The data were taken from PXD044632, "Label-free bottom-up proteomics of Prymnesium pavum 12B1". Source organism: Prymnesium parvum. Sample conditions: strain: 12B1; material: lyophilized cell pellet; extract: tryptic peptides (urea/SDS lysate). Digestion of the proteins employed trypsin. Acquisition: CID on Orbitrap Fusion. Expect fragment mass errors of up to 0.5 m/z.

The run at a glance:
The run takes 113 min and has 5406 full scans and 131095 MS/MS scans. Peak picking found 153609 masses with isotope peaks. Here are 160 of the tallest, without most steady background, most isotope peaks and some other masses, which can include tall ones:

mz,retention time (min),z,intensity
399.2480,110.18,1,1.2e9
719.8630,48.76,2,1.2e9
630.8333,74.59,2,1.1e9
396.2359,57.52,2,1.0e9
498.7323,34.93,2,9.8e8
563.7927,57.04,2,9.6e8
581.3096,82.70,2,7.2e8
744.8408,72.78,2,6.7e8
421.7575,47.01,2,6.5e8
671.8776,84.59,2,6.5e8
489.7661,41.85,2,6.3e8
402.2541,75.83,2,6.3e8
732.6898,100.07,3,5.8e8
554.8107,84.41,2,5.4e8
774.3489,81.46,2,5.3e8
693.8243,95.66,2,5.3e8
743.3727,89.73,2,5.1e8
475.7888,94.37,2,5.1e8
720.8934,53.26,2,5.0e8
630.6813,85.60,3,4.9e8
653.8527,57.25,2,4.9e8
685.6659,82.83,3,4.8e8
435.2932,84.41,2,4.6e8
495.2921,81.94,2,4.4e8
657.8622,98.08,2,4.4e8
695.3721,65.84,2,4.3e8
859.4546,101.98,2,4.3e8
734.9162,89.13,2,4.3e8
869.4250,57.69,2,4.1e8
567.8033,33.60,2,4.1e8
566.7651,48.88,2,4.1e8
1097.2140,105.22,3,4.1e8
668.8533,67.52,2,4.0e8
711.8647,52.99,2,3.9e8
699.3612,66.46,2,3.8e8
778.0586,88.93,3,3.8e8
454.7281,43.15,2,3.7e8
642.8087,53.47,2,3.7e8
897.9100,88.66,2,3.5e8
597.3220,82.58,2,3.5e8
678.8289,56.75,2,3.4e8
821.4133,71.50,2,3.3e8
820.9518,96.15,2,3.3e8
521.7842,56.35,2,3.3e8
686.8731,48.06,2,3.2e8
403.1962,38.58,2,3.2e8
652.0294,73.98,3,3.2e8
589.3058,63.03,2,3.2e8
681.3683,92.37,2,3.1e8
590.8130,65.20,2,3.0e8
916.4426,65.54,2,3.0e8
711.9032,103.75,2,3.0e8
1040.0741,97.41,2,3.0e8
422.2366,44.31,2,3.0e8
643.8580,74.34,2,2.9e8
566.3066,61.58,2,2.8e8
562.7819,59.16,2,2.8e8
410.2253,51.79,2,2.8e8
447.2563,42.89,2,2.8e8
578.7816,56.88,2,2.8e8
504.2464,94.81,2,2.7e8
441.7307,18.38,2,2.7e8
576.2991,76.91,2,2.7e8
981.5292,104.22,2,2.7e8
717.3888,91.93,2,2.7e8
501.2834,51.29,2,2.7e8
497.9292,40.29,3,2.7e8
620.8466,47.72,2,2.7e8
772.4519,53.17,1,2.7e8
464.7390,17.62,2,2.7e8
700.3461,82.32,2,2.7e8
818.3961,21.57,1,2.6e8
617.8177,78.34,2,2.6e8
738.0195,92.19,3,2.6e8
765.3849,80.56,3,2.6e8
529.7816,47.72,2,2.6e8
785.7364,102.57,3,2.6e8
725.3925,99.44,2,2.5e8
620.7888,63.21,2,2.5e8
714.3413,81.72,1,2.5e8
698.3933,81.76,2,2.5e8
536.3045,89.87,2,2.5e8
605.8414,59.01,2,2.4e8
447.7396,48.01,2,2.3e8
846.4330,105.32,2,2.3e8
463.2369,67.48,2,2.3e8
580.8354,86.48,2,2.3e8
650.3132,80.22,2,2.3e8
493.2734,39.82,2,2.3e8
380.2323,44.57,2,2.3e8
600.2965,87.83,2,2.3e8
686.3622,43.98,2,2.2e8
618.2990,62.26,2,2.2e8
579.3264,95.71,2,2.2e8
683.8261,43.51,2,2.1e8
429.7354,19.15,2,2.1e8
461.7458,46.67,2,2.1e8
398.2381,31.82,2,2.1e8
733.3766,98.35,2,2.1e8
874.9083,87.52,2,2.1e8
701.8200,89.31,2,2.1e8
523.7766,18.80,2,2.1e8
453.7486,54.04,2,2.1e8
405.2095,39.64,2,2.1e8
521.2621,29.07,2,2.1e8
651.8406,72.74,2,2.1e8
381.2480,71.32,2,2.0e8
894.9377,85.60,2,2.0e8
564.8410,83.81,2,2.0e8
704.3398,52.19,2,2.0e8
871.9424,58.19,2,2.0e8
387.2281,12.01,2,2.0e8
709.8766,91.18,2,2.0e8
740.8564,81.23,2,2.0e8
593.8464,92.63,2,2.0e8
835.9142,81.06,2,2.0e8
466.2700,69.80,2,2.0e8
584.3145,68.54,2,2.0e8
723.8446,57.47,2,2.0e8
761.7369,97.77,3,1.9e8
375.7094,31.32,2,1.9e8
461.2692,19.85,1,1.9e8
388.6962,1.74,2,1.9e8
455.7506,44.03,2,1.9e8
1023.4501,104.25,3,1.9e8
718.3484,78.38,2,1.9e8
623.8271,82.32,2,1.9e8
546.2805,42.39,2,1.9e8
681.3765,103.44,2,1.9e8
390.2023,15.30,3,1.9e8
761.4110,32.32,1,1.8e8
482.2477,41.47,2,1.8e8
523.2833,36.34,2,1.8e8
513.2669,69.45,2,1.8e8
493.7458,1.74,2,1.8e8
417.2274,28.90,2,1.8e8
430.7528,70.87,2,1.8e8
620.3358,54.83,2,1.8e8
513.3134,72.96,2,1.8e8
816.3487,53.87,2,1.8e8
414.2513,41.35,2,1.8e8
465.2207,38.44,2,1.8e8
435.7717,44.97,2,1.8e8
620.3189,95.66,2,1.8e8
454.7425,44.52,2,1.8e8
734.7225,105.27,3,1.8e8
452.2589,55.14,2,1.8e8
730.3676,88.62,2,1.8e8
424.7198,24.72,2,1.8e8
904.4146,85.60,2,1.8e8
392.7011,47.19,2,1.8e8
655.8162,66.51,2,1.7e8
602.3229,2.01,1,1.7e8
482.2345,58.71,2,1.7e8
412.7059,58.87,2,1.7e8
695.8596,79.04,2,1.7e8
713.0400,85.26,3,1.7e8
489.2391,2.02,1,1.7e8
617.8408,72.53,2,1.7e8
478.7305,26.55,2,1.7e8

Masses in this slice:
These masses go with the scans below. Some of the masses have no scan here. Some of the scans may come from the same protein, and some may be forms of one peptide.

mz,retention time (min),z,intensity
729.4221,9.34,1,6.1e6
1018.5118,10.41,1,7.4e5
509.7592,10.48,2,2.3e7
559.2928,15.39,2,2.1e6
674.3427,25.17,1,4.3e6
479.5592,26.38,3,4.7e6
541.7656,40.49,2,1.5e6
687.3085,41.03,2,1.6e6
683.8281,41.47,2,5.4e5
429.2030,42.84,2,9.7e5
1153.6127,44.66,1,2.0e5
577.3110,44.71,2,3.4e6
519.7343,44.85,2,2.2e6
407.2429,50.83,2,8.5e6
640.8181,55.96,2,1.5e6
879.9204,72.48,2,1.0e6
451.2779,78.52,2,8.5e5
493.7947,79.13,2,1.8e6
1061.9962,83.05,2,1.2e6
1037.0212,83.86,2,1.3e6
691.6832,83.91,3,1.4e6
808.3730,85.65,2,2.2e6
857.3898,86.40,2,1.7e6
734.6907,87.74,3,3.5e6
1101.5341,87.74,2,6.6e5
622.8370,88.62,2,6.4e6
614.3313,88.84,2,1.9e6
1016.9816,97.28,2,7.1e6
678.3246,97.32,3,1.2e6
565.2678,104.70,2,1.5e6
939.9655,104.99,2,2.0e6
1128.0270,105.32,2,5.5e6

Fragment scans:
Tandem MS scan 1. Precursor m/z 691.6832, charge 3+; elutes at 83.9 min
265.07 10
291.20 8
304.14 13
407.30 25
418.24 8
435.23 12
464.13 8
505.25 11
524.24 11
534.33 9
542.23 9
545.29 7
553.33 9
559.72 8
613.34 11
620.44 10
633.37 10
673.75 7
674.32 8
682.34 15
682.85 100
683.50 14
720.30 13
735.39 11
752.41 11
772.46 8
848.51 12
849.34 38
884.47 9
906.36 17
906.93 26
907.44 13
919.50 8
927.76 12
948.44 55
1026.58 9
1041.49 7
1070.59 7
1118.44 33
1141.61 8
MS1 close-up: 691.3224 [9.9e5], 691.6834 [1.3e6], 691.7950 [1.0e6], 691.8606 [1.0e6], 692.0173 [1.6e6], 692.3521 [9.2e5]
Best candidate: TVENLQELVQAQSQTQEK - strong, 90%
Peak labels:
505.25  y4+
524.24  y9++
613.34  b11++
633.37  y5+
720.30  y6+
848.51  y7+
919.50  y8+
1026.58  b9+

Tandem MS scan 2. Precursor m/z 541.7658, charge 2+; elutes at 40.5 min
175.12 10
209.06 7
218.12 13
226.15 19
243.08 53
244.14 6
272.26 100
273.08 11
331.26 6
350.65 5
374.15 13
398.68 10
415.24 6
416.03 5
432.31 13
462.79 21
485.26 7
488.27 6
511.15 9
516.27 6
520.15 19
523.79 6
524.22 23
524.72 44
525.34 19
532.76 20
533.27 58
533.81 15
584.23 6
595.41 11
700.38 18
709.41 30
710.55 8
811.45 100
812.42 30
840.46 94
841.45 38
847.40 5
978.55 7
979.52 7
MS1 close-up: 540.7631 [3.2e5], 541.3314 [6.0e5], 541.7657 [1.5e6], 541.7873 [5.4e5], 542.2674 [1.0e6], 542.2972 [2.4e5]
Best candidate: NQMNYTIAK - very strong, 99%
Peak labels:
218.12  y2+
226.15  b2-NH3+
243.08  b2+
331.26  y3+
374.15  b3+
415.24  y4-NH3+
432.31  y4+
488.27  b4+
532.76  parent-H2O++
595.41  y5+
709.41  y6+
710.55  y6+ 13C
840.46  y7+
841.45  y7+ 13C
847.40  b7-H2O+

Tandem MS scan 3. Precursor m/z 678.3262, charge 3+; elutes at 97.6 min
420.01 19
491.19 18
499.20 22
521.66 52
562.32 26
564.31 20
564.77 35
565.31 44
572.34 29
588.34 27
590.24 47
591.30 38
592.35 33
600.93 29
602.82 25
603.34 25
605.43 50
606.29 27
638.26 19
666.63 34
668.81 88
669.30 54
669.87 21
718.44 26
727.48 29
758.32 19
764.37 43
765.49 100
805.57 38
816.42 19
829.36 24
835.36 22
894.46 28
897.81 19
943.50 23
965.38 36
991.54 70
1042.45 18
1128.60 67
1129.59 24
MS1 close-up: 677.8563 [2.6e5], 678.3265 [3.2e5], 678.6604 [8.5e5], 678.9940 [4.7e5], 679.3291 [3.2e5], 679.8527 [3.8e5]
Best candidate: GC[+57.0215]SDPQLANVWSLNGSLSK - very strong, 99%
Peak labels:
420.01  b4+
491.19  y5+
499.20  b5-H2O+
521.66  b10++
588.34  y6-NH3+
602.82  y11++
605.43  y6+
606.29  y6+ 13C
638.26  y12++
718.44  y7+
758.32  b7+
805.57  y8+
829.36  b8+
943.50  b9+
991.54  y9+
1042.45  b10+

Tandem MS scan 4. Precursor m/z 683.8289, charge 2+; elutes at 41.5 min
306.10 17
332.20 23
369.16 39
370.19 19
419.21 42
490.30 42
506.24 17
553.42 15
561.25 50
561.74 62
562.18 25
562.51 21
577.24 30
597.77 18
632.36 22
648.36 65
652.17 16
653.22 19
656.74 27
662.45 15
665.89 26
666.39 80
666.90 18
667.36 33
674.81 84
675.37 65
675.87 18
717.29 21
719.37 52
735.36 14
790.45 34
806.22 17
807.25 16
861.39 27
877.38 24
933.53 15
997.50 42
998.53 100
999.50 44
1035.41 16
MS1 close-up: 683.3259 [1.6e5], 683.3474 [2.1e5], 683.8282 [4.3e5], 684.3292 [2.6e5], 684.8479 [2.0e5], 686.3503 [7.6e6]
Best candidate: YAAEAAASAAASGGAK - very strong, 99%
Peak labels:
306.10  b3+
332.20  y4+
419.21  y5+
490.30  y6+
506.24  b5+
561.25  y7+
577.24  b6+
632.36  y8+
648.36  b7+
674.81  parent-H2O++
717.29  b8-H2O+
719.37  y9+
735.36  b8+
790.45  y10+
806.22  b9+
861.39  y11+
877.38  b10+
1035.41  b12+

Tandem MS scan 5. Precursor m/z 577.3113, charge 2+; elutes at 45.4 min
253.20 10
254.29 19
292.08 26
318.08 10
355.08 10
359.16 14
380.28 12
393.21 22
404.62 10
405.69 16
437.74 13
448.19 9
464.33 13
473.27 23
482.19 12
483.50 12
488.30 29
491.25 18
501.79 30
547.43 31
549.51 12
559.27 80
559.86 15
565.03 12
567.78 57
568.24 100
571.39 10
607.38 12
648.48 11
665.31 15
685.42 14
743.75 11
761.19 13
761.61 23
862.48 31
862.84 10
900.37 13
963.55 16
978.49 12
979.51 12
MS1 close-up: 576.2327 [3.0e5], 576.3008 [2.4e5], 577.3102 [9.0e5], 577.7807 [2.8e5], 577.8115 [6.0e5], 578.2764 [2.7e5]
Best candidate: RPPPVTLTTGD - very strong, 99%
Peak labels:
254.29  b2+
292.08  y3+
393.21  y4+
448.19  b4+
488.30  y5-H2O+
547.43  b5+
568.24  parent-H2O++
607.38  y6+
648.48  b6+
761.61  b7+
862.48  b8+
900.37  y9+
963.55  b9+
979.51  y10-H2O+

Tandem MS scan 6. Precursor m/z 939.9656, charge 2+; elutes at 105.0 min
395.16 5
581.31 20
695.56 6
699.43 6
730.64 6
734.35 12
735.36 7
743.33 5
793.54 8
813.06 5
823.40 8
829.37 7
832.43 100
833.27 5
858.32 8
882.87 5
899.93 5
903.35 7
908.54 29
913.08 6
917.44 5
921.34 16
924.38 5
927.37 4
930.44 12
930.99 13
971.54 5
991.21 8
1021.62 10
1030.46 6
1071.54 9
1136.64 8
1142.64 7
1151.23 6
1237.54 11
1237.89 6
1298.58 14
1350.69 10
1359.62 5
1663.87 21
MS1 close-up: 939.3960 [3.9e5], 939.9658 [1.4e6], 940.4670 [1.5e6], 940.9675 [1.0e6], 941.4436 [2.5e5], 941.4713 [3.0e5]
Best candidate: SQPSELTDIDLVGETFK - very strong, 99%
Peak labels:
395.16  y3+
581.31  y5+
743.33  b7+
793.54  y7+
832.43  y15++
858.32  b8+
908.54  y8+
930.99  parent-H2O++
971.54  b9+
1021.62  y9+
1136.64  y10+
1237.54  y11+
1298.58  b12+
1350.69  y12+
1663.87  y15+

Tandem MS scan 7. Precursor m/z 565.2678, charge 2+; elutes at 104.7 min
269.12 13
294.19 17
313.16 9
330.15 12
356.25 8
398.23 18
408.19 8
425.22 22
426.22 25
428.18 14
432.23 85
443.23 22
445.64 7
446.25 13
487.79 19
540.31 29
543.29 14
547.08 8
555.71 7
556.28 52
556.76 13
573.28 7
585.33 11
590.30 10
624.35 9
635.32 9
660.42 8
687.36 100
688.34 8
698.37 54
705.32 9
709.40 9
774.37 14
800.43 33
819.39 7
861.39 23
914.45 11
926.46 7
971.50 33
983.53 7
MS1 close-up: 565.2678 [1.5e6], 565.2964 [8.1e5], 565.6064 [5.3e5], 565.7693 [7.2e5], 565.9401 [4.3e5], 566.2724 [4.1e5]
Best candidate: TGGNLFDMFK - very strong, 99%
Peak labels:
294.19  y2+
313.16  b4-NH3+
330.15  b4+
408.19  y3-NH3+
425.22  y3+
426.22  b5-NH3+
443.23  b5+
540.31  y4+
556.28  parent-H2O++
573.28  b6-NH3+
590.30  b6+
687.36  y5+
705.32  b7+
800.43  y6+
819.39  b8-NH3+
914.45  y7+
971.50  y8+
983.53  b9+

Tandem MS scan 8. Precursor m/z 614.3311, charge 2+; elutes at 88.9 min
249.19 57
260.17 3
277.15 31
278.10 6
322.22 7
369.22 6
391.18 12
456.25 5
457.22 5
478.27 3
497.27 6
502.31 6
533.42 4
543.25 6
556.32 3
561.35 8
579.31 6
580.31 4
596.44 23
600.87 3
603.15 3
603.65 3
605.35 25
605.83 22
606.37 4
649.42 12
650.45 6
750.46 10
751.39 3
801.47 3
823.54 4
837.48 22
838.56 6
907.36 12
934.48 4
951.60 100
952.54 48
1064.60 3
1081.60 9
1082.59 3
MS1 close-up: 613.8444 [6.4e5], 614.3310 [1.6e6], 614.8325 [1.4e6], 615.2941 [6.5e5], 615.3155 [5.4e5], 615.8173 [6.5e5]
Best candidate: YINSTFELLK - very strong, 99%
Peak labels:
249.19  a2+
260.17  y2+
277.15  b2+
391.18  b3+
478.27  b4+
502.31  y4+
561.35  b5-H2O+
579.31  b5+
605.35  parent-H2O++
649.42  y5+
650.45  y5+ 13C
750.46  y6+
751.39  y6+ 13C
837.48  y7+
838.56  y7+ 13C
934.48  y8-NH3+
951.60  y8+
952.54  y8+ 13C
1081.60  b9+
1082.59  b9+ 13C

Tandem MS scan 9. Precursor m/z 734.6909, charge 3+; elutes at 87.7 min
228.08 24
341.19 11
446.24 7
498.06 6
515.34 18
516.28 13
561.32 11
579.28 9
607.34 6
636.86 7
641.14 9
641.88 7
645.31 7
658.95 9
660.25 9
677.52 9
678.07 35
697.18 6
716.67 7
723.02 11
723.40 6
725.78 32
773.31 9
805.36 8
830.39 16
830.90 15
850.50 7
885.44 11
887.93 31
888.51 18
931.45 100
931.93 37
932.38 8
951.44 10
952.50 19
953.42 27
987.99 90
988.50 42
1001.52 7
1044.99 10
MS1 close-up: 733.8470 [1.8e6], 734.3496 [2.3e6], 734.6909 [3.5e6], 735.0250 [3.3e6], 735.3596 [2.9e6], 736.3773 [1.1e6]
Best candidate: LNLSDNC[+57.0215]IDRPSELADELK - strong, 90%
Peak labels:
228.08  b2+
341.19  b3+
515.34  a5+
579.28  y10++
636.86  y11++
641.14  b11-H2O++ or b11-NH3++
658.95  y17+++
697.18  y18+++
773.31  y13++
805.36  b14-H2O++
830.39  y14++
887.93  y15++
931.45  y16++
987.99  y17++
1001.52  y9+
1044.99  y18++

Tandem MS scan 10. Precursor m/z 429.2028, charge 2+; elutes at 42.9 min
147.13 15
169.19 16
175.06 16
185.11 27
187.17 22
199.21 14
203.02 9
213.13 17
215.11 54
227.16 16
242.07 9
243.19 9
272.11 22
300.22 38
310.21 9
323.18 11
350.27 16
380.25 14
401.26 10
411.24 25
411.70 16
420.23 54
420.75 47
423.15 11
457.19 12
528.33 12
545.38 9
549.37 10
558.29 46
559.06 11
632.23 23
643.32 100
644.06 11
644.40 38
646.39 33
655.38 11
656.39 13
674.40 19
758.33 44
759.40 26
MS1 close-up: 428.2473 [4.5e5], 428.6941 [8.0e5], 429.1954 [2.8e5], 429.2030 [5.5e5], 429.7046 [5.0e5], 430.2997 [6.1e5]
Best candidate: VDDAFYK - very strong, 99%
Peak labels:
147.13  y1+
187.17  a2+
215.11  b2+
310.21  y2+
401.26  b4+
420.23  parent-H2O++
457.19  y3+
528.33  y4+
643.32  y5+
758.33  y6+
759.40  y6+ 13C

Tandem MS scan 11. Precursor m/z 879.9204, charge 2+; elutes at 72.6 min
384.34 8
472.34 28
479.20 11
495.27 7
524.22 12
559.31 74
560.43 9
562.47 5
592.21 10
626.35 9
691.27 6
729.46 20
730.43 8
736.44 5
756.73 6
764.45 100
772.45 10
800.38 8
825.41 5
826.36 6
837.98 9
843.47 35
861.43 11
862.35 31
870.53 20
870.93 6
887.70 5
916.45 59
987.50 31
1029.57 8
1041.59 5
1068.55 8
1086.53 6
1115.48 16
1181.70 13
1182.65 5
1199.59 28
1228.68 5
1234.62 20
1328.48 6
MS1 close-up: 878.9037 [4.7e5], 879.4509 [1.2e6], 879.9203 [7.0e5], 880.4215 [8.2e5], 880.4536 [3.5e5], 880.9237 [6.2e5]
Best candidate: DLQSSLQAPQEMQQR - very strong, 98%
Peak labels:
562.47  y4+
626.35  b6-H2O+
691.27  y5+
772.45  b7+
825.41  b8-H2O+
826.36  b8-NH3+
843.47  b8+
870.93  parent-H2O++
916.45  y7+
987.50  y8+
1068.55  b10+
1115.48  y9+
1228.68  y10+

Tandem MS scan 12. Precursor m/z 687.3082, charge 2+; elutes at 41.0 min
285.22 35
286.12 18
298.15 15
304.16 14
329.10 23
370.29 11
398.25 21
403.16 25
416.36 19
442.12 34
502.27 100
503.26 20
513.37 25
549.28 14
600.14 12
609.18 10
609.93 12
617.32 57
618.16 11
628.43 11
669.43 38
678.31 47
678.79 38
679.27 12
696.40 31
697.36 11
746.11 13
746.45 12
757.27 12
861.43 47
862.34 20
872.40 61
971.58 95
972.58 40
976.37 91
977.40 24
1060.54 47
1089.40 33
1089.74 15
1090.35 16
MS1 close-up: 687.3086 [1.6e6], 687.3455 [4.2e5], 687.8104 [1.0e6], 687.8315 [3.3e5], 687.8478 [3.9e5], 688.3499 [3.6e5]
Best candidate: VGQLDDEDPTER - very strong, 99%
Peak labels:
285.22  b3+
304.16  y2+
370.29  a4+
398.25  b4+
502.27  y4+
503.26  y4+ 13C
513.37  b5+
617.32  y5+
618.16  y5+ 13C
628.43  b6+
678.31  parent-H2O++
746.45  y6+
757.27  b7+
861.43  y7+
862.34  y7+ 13C
872.40  b8+
976.37  y8+
977.40  y8+ 13C
1089.40  y9+

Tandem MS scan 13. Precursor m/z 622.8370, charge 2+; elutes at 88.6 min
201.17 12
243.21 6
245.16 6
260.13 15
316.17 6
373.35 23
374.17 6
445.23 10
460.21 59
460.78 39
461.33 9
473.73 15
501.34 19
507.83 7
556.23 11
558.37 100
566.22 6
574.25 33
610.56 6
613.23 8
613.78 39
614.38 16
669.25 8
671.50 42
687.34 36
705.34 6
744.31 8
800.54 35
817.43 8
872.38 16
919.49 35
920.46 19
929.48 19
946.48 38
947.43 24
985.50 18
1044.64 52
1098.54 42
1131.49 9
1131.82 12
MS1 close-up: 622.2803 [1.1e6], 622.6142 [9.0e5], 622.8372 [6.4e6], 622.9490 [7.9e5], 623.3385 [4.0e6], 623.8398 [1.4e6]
Best candidate: LSDEEIGQLLK - very strong, 99%
Peak labels:
201.17  b2+
243.21  y2-NH3+
260.13  y2+
316.17  b3+
373.35  y3+
374.17  y3+ 13C
445.23  b4+
501.34  y4+
556.23  b5-H2O+
558.37  y5+
566.22  y10++
574.25  b5+
613.78  parent-H2O++
669.25  b6-H2O+
671.50  y6+
687.34  b6+
744.31  b7+
800.54  y7+
872.38  b8+
929.48  y8+
985.50  b9+
1044.64  y9+
1098.54  b10+
1131.49  y10+

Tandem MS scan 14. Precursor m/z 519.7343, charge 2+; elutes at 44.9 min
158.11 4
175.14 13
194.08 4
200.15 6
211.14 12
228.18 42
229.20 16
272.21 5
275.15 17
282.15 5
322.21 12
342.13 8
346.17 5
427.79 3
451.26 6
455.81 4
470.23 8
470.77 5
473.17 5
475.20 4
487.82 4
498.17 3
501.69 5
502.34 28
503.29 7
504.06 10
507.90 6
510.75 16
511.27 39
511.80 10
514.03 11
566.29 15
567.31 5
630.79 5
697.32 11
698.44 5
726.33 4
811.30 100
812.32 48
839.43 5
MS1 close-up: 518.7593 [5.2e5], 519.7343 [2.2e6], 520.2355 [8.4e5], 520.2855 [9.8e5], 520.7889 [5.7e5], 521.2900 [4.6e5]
Best candidate: VQNMDEFR - very strong, 99%
Peak labels:
158.11  y1-NH3+
175.14  y1+
200.15  a2+
211.14  b2-NH3+
228.18  b2+
322.21  y2+
342.13  b3+
451.26  y3+
470.23  y7++
473.17  b4+
510.75  parent-H2O++
566.29  y4+
567.31  y4+ 13C
697.32  y5+
698.44  y5+ 13C
811.30  y6+
812.32  y6+ 13C

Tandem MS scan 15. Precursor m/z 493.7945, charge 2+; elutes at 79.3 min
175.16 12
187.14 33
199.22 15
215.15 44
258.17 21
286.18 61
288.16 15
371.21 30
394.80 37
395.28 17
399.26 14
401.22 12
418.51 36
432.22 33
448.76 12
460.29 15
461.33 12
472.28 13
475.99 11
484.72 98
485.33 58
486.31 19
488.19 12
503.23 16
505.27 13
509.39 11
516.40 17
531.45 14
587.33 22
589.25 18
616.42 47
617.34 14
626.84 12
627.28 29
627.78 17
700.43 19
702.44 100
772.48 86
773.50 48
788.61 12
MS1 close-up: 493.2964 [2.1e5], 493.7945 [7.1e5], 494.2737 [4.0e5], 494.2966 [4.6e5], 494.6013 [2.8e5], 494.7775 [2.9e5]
Best candidate: LTGVLDALGK - strong, 90%
Peak labels:
187.14  a2+
215.15  b2+
371.21  b4+
484.72  parent-H2O++
503.23  y5+
616.42  y6+
617.34  y6+ 13C
772.48  y8+
773.50  y8+ 13C

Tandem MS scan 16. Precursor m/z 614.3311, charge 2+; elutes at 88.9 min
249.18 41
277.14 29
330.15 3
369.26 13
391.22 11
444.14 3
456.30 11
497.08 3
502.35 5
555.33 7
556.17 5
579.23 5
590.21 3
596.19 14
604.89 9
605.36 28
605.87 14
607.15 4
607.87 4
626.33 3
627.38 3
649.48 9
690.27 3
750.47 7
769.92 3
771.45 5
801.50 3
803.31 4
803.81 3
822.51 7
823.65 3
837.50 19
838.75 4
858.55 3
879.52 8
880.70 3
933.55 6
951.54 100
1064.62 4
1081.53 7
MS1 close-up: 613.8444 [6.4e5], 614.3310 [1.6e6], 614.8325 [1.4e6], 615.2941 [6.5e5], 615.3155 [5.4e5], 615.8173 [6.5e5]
The same precursor as scan 8 and at about the same time. Recurring here: that scan's b3+, b5+, b9+, y4+, y5+, y6+, y7+ and y8+.
Best candidate: YINSTFELLK - very strong, 99%
Peak labels:
249.18  a2+
277.14  b2+
391.22  b3+
502.35  y4+
579.23  b5+
605.36  parent-H2O++
649.48  y5+
750.47  y6+
837.50  y7+
933.55  y8-H2O+
951.54  y8+
1081.53  b9+

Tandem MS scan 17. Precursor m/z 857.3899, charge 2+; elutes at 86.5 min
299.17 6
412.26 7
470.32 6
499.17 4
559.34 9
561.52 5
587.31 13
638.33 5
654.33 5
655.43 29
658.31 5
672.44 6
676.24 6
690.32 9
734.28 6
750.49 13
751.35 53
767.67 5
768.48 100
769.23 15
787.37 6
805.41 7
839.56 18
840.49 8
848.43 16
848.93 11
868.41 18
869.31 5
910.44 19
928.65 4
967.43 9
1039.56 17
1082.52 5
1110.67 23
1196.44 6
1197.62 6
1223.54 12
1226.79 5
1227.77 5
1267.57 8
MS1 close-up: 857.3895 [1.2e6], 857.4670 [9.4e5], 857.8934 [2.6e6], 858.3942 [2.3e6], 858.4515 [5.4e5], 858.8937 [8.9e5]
Best candidate: TLTMANDVVDC[+57.0215]EAFK - very strong, 99%
Peak labels:
299.17  b3-NH3+
654.33  y5+
750.49  y13++
751.35  y6-H2O+
769.23  y6+
848.43  parent-H2O++
868.41  y7+
869.31  y7+ 13C
967.43  y8+
1082.52  y9+
1196.44  y10+
1267.57  y11+

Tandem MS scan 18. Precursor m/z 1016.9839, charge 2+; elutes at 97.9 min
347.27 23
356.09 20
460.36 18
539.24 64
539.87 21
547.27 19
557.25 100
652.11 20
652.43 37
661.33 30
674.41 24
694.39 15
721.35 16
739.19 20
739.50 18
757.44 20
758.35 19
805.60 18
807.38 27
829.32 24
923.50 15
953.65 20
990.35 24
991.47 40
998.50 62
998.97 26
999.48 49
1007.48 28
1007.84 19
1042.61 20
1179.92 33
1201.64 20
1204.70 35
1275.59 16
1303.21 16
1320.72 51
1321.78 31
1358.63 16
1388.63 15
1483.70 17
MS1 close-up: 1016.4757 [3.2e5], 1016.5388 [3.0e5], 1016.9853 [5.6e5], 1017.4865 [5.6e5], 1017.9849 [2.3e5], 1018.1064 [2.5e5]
Same neutral mass as scan 3, in a different charge state and at about the same time. Recurring here: that scan's b8+, b10+, y8+ and y9+.
Best candidate: GC[+57.0215]SDPQLANVWSLNGSLSK - strong, 90%
Peak labels:
347.27  y3+
805.60  y8+
807.38  y15++
829.32  b8+
991.47  y9+
1007.84  parent-H2O++
1042.61  b10+
1204.70  y11+
1275.59  y12+
1388.63  y13+

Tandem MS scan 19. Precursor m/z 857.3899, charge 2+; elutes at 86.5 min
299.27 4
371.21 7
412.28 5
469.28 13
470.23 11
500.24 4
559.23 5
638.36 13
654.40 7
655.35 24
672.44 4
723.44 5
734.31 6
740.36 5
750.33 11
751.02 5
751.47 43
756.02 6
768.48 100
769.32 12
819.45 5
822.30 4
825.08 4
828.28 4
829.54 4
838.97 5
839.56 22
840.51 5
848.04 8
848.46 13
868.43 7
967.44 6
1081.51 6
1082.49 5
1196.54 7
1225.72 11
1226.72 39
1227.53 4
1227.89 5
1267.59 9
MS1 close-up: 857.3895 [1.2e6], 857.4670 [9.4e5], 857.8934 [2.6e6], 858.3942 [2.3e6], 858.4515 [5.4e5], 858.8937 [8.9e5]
Same precursor as scan 17 and at about the same time. Shared peaks include scan 17's y5+, y6+, y7+, y8+, y10+, y11+ and y13++.
Best candidate: TLTMANDVVDC[+57.0215]EAFK - very strong, 99%
Peak labels:
500.24  b5-H2O+
654.40  y5+
750.33  y13++
769.32  y6+
829.54  b8-NH3+
848.46  parent-H2O++
868.43  y7+
967.44  y8+
1196.54  y10+
1267.59  y11+

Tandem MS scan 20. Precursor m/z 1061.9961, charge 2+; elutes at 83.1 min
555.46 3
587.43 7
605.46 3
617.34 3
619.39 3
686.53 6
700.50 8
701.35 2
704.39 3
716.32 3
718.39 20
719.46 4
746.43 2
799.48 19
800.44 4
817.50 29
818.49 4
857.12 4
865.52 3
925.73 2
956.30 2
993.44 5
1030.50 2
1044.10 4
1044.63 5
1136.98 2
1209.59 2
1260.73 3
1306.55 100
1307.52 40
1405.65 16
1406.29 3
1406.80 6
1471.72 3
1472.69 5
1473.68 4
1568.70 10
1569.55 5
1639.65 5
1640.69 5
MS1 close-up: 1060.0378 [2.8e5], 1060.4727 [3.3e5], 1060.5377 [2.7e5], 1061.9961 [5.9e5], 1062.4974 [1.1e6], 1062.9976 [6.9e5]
Best candidate: VLTAVAYVPSEEGGADEEMR - strong, 90%
Peak labels:
555.46  b6+
605.46  y11++
700.50  b7-H2O+
701.35  b7-H2O+ 13C
718.39  b7+
719.46  b7+ 13C
799.48  b8-H2O+
817.50  b8+
818.49  b8+ 13C
993.44  y9+
1209.59  y11+
1306.55  y12+
1307.52  y12+ 13C
1405.65  y13+
1568.70  y14+
1569.55  y14+ 13C
1639.65  y15+
1640.69  y15+ 13C

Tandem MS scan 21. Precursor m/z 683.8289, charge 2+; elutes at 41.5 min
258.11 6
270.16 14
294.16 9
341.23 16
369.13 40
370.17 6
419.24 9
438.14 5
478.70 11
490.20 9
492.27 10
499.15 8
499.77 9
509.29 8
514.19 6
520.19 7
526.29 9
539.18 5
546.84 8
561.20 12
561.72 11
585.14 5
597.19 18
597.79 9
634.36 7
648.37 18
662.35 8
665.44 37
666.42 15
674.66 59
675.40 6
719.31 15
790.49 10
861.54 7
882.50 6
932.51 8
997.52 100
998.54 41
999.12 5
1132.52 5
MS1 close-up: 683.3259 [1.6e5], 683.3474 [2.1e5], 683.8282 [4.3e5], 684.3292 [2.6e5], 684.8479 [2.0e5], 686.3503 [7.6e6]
Same precursor as scan 4 and at about the same time. Shared peaks include that scan's b7+, y5+, y6+, y7+, y9+, y10+ and y11+.
Best candidate: YAAEAAASAAASGGAK - very strong, 99%
Peak labels:
258.11  y3-NH3+
419.24  y5+
490.20  y6+
561.20  y7+
648.37  b7+
674.66  parent-H2O++
719.31  y9+
790.49  y10+
861.54  y11+
932.51  y12+

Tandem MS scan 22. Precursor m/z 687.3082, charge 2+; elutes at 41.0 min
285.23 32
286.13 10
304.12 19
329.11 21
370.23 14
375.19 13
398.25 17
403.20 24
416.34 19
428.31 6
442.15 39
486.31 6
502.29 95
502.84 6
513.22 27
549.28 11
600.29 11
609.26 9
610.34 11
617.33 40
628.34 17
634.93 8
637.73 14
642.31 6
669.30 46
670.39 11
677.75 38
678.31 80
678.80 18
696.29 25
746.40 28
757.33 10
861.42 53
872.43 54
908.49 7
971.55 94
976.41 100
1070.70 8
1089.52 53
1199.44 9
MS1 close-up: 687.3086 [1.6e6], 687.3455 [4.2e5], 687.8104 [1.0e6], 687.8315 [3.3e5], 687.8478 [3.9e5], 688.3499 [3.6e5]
Same precursor as scan 12 and at about the same time. Recurring here: that scan's b8+, y2+, y4+, y5+, y6+, y7+, y8+ and y9+.
Best candidate: VGQLDDEDPTER - very strong, 99%
Peak labels:
285.23  b3+
304.12  y2+
370.23  a4+
398.25  b4+
502.29  y4+
513.22  b5+
609.26  y10++
610.34  b6-H2O+
617.33  y5+
628.34  b6+
637.73  y11++
678.31  parent-H2O++
746.40  y6+
757.33  b7+
861.42  y7+
872.43  b8+
976.41  y8+
1070.70  b10+
1089.52  y9+

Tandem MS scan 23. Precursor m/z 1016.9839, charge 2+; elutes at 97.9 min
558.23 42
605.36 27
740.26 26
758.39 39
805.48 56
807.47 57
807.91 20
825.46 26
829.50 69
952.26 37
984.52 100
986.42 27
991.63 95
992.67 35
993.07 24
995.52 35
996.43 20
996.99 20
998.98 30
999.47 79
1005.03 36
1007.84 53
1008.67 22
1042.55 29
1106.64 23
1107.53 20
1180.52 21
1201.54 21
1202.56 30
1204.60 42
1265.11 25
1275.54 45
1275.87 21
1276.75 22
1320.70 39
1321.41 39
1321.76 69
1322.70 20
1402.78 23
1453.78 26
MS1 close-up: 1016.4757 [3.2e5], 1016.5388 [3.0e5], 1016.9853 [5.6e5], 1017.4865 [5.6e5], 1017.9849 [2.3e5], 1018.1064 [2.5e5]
Same precursor as scan 18 and at about the same time. Recurring here: that scan's b8+, b10+, y8+, y9+, y11+, y12+ and y15++.
Best candidate: GC[+57.0215]SDPQLANVWSLNGSLSK - strong, 90%
Peak labels:
605.36  y6+
740.26  b7-H2O+
758.39  b7+
805.48  y8+
807.47  y15++
829.50  b8+
991.63  y9+
992.67  y9+ 13C
1007.84  parent-H2O++
1042.55  b10+
1204.60  y11+
1275.54  y12+

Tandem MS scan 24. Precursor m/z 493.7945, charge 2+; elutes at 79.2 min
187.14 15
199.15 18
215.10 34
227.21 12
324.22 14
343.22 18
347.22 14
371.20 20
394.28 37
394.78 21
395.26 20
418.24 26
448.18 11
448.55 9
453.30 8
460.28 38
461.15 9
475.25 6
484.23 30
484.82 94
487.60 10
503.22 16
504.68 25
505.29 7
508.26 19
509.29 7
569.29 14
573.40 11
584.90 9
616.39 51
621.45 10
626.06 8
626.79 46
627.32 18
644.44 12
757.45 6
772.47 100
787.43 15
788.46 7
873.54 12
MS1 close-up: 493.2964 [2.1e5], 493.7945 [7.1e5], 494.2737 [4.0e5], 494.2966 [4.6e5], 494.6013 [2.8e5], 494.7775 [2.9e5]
Same precursor as scan 15 and at about the same time. Shared peaks include scan 15's b2+, b4+, y5+, y6+ and y8+.
Best candidate: LTGVLDALGK - strong, 90%
Peak labels:
187.14  a2+
215.10  b2+
343.22  a4+
371.20  b4+
484.23  b5+
484.82  parent-H2O++
503.22  y5+
616.39  y6+
772.47  y8+
873.54  y9+

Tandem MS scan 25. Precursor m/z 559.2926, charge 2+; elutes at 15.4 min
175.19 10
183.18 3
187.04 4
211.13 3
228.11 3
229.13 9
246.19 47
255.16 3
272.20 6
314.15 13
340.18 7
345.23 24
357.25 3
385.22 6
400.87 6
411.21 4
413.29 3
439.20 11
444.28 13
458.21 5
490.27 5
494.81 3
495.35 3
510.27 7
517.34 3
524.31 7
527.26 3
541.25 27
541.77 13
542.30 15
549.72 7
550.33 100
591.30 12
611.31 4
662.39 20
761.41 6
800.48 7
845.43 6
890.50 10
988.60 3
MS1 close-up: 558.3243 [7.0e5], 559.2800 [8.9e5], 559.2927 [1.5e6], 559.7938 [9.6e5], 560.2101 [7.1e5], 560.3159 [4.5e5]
Best candidate: QVEVATNTQK - very strong, 99%
Peak labels:
211.13  b2-NH3+
228.11  b2+
340.18  b3-NH3+
357.25  b3+
439.20  b4-NH3+
490.27  y4+
495.35  y9++
510.27  b5-NH3+
527.26  b5+
550.33  parent-H2O++
591.30  y5+
611.31  b6-NH3+
662.39  y6+
761.41  y7+
890.50  y8+

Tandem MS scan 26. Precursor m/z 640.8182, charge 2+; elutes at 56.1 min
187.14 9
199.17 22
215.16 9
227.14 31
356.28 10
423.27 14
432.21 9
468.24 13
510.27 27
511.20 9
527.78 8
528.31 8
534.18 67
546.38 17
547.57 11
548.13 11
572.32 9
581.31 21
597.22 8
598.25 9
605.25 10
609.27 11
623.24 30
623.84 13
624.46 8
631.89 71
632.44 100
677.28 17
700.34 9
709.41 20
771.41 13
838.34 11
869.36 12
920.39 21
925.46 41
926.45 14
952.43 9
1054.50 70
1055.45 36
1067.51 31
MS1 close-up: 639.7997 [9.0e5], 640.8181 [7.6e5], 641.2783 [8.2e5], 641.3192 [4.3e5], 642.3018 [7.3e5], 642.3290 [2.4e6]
Best candidate: LLESEQASFEK - very strong, 99%
Peak labels:
199.17  a2+
227.14  b2+
356.28  b3+
423.27  y3+
510.27  y4+
511.20  y4+ 13C
527.78  y9++
572.32  b5+
581.31  y5+
631.89  parent-H2O++
700.34  b6+
709.41  y6+
771.41  b7+
838.34  y7+
925.46  y8+
926.45  y8+ 13C
1054.50  y9+
1055.45  y9+ 13C

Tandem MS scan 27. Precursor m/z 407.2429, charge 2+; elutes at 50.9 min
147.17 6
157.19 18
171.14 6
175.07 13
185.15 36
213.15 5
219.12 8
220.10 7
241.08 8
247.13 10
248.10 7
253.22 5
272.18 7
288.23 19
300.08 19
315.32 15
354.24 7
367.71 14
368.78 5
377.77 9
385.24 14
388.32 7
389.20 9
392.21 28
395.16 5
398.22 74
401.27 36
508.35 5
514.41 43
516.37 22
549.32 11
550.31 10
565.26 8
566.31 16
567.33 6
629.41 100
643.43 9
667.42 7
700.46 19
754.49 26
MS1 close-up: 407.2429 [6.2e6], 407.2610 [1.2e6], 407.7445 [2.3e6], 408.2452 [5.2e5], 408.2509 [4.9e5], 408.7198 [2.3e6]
Best candidate: LAKADPAK - very weak, 35%
Peak labels:
147.17  y1+
157.19  a2+
185.15  b2+
315.32  y3+
398.22  parent-H2O++
629.41  y6+
667.42  b7+
700.46  y7+

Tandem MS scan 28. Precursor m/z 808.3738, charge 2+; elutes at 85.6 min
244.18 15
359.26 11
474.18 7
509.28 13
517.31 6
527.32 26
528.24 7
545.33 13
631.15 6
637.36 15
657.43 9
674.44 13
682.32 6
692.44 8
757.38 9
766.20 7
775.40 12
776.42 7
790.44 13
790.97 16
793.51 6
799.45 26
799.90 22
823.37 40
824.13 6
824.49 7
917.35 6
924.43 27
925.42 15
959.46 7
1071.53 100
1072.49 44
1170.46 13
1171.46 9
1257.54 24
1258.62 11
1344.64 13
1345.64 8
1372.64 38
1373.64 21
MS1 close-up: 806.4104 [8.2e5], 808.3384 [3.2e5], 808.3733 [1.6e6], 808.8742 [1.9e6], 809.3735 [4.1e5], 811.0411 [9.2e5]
Best candidate: TGLSSVFTGEYDDPK - very strong, 99%
Peak labels:
244.18  y2+ or a3+
359.26  y3+ or b4+
474.18  y4+
517.31  a6+
527.32  b6-H2O+
528.24  b6-H2O+ 13C
545.33  b6+
637.36  y5+
674.44  b7-H2O+
692.44  b7+
766.20  y6+
775.40  b8-H2O+
793.51  b8+
799.45  parent-H2O++
823.37  y7+
924.43  y8+
925.42  y8+ 13C
1071.53  y9+
1072.49  y9+ 13C
1170.46  y10+
1171.46  y10+ 13C
1257.54  y11+ or b12+
1344.64  y12+
1345.64  y12+ 13C
1372.64  b13+
1373.64  b13+ 13C

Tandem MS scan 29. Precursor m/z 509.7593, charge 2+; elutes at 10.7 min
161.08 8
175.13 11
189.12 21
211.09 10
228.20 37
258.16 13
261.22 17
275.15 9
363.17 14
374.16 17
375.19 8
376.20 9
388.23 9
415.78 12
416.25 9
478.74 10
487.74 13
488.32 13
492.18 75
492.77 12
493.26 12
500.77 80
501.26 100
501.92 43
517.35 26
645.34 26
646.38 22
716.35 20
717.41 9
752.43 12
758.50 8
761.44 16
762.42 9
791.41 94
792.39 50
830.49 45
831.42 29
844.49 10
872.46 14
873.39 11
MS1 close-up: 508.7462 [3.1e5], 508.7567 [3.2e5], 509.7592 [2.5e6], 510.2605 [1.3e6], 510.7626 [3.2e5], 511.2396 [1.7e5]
Best candidate: TSNAQELQK - very strong, 99%
Peak labels:
161.08  a2+
189.12  b2+
258.16  y2-NH3+
275.15  y2+ or a3+
374.16  b4+
388.23  y3+
415.78  y7++
500.77  parent-H2O++
517.35  y4+
645.34  y5+
716.35  y6+
717.41  y6+ 13C
830.49  y7+
831.42  y7+ 13C
872.46  b8+

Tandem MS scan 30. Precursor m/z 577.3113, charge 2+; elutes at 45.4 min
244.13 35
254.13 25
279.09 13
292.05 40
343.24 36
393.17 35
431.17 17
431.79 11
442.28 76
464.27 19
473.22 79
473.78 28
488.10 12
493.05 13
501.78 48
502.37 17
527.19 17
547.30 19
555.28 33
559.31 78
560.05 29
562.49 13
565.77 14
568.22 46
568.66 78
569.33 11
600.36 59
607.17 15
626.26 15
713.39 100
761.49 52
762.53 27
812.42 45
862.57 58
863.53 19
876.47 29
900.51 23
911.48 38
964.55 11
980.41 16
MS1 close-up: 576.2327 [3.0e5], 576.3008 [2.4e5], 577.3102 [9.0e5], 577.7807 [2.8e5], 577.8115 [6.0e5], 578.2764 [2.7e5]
Same precursor as scan 5 and at about the same time. The peaks in common include scan 5's b2+, b5+, b7+, b8+, y3+, y4+, y6+ and y9+.
Best candidate: RPPPVTLTTGD - strong, 90%
Peak labels:
254.13  b2+
292.05  y3+
393.17  y4+
431.17  b4-NH3+
431.79  b8++
547.30  b5+
568.66  parent-H2O++
607.17  y6+
761.49  b7+
762.53  b7+ 13C
862.57  b8+
863.53  b8+ 13C
900.51  y9+

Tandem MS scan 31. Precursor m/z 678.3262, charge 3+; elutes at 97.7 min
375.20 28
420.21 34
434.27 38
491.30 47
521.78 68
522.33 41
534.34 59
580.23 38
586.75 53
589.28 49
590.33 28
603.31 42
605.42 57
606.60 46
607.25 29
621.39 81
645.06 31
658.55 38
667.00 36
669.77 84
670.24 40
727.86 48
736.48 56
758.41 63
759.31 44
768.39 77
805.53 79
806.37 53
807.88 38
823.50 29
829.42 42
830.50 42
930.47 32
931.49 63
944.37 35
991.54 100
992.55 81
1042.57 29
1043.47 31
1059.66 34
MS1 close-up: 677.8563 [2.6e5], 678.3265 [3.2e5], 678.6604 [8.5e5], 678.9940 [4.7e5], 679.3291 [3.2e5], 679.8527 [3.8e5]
The same precursor as scan 3 and at about the same time. Shared peaks include scan 3's b8+, b10+, b10++, y5+, y6+, y8+, y9+ and y11++.
Best candidate: GC[+57.0215]SDPQLANVWSLNGSLSK - very strong, 99%
Peak labels:
420.21  b4+
434.27  y4+
491.30  y5+
521.78  b10++
603.31  y11++
605.42  y6+
658.55  b12++
758.41  b7+
805.53  y8+
806.37  y8+ 13C
807.88  y15++
829.42  b8+
991.54  y9+
1042.57  b10+

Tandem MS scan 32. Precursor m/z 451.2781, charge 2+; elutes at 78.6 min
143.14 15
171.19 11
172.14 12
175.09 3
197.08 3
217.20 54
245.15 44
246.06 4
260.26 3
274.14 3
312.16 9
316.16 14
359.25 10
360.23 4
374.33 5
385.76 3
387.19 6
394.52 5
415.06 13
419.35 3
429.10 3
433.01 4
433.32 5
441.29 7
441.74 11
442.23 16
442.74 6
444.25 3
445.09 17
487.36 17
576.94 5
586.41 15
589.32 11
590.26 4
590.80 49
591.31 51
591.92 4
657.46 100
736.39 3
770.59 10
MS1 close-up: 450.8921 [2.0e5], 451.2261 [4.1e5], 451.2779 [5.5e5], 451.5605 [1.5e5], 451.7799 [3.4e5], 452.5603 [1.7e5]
Best candidate: MLAVINLK - very strong, 99%
Peak labels:
217.20  a2+
245.15  b2+
260.26  y2+
316.16  b3+
374.33  y3+
385.76  y7++
442.23  parent-H2O++
487.36  y4+
586.41  y5+
657.46  y6+
770.59  y7+

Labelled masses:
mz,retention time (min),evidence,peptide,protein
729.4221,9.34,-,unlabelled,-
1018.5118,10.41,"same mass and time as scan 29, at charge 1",TSNAQELQK,"Inositol 1,4,5-trisphosphate receptor (A0AB34IS99)"
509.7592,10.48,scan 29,TSNAQELQK,"Inositol 1,4,5-trisphosphate receptor (A0AB34IS99)"
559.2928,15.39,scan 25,QVEVATNTQK,"Inositol 1,4,5-trisphosphate receptor (A0AB34IS99)"
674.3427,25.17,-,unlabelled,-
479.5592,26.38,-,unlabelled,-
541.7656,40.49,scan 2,NQMNYTIAK,"Inositol 1,4,5-trisphosphate receptor (A0AB34IS99)"
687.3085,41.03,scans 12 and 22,VGQLDDEDPTER,"Inositol 1,4,5-trisphosphate receptor (A0AB34IS99)"
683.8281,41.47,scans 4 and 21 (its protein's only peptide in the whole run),YAAEAAASAAASGGAK,Uncharacterized protein (A0AB34K0L4) (rests on one peptide)
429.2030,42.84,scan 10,VDDAFYK,"Inositol 1,4,5-trisphosphate receptor (A0AB34IS99)"
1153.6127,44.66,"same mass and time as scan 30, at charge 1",RPPPVTLTTGD,Uncharacterized protein (A0AB34K9J8)
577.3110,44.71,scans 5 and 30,RPPPVTLTTGD,Uncharacterized protein (A0AB34K9J8)
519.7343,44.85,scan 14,VQNMDEFR,"Inositol 1,4,5-trisphosphate receptor (A0AB34IS99)"
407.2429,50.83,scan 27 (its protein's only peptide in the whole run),LAKADPAK (only a guess),"Uncharacterized protein (A0AB34J4F2), if the peptide is right (rests on one peptide)"
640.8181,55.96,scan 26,LLESEQASFEK,AAA+ ATPase domain-containing protein (A0AB34IND3)
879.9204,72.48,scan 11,DLQSSLQAPQEMQQR,"Inositol 1,4,5-trisphosphate receptor (A0AB34IS99)"
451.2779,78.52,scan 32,MLAVINLK,"Inositol 1,4,5-trisphosphate receptor (A0AB34IS99)"
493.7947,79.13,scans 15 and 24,LTGVLDALGK,"Inositol 1,4,5-trisphosphate receptor (A0AB34IS99)"
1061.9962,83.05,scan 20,VLTAVAYVPSEEGGADEEMR,"Inositol 1,4,5-trisphosphate receptor (A0AB34IS99)"
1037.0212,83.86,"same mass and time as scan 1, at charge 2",TVENLQELVQAQSQTQEK,"Inositol 1,4,5-trisphosphate receptor (A0AB34IS99)"
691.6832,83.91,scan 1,TVENLQELVQAQSQTQEK,"Inositol 1,4,5-trisphosphate receptor (A0AB34IS99)"
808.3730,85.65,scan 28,TGLSSVFTGEYDDPK,Uncharacterized protein (A0AB34K9J8)
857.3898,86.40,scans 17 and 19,TLTMANDVVDC[+57.0215]EAFK,Ice-binding protein (A0AB34JQB1)
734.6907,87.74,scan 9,LNLSDNC[+57.0215]IDRPSELADELK,Uncharacterized protein (A0AB34JRH9)
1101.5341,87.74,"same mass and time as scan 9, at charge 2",LNLSDNC[+57.0215]IDRPSELADELK,Uncharacterized protein (A0AB34JRH9)
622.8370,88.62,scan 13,LSDEEIGQLLK,Uncharacterized protein (A0AB34JRH9)
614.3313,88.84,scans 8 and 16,YINSTFELLK,"Inositol 1,4,5-trisphosphate receptor (A0AB34IS99)"
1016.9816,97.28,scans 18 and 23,GC[+57.0215]SDPQLANVWSLNGSLSK,Uncharacterized protein (A0AB34K9J8)
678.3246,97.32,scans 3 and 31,GC[+57.0215]SDPQLANVWSLNGSLSK,Uncharacterized protein (A0AB34K9J8)
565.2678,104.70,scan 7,TGGNLFDMFK,"Inositol 1,4,5-trisphosphate receptor (A0AB34IS99)"
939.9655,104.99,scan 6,SQPSELTDIDLVGETFK,"Inositol 1,4,5-trisphosphate receptor (A0AB34IS99)"
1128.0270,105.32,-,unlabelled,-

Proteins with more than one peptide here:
- Scans 1, 2, 6, 7, 8, 10, 11, 12, 14, 15, 16, 20, 22, 24, 25, 29 and 32: 14 peptides of Inositol 1,4,5-trisphosphate receptor (AB1Y20_010572, A0AB34IS99). These scans cover residues 41-49, 83-90, 418-424, 883-894, 1033-1051, 1056-1065, 1650-1659, 1780-1799, 1957-1973, 2066-2073, 2674-2701 and 2708-2722 of its 2751 residues.
- Scans 3, 5, 18, 23, 28, 30 and 31: 3 peptides of Uncharacterized protein (AB1Y20_000745, A0AB34K9J8). These scans cover residues 54-68, 102-120 and 173-183 of its 183 residues.
- Scans 9 and 13: 2 peptides of Uncharacterized protein (AB1Y20_018161, A0AB34JRH9). These scans cover residues 25-35 and 161-179 of its 342 residues.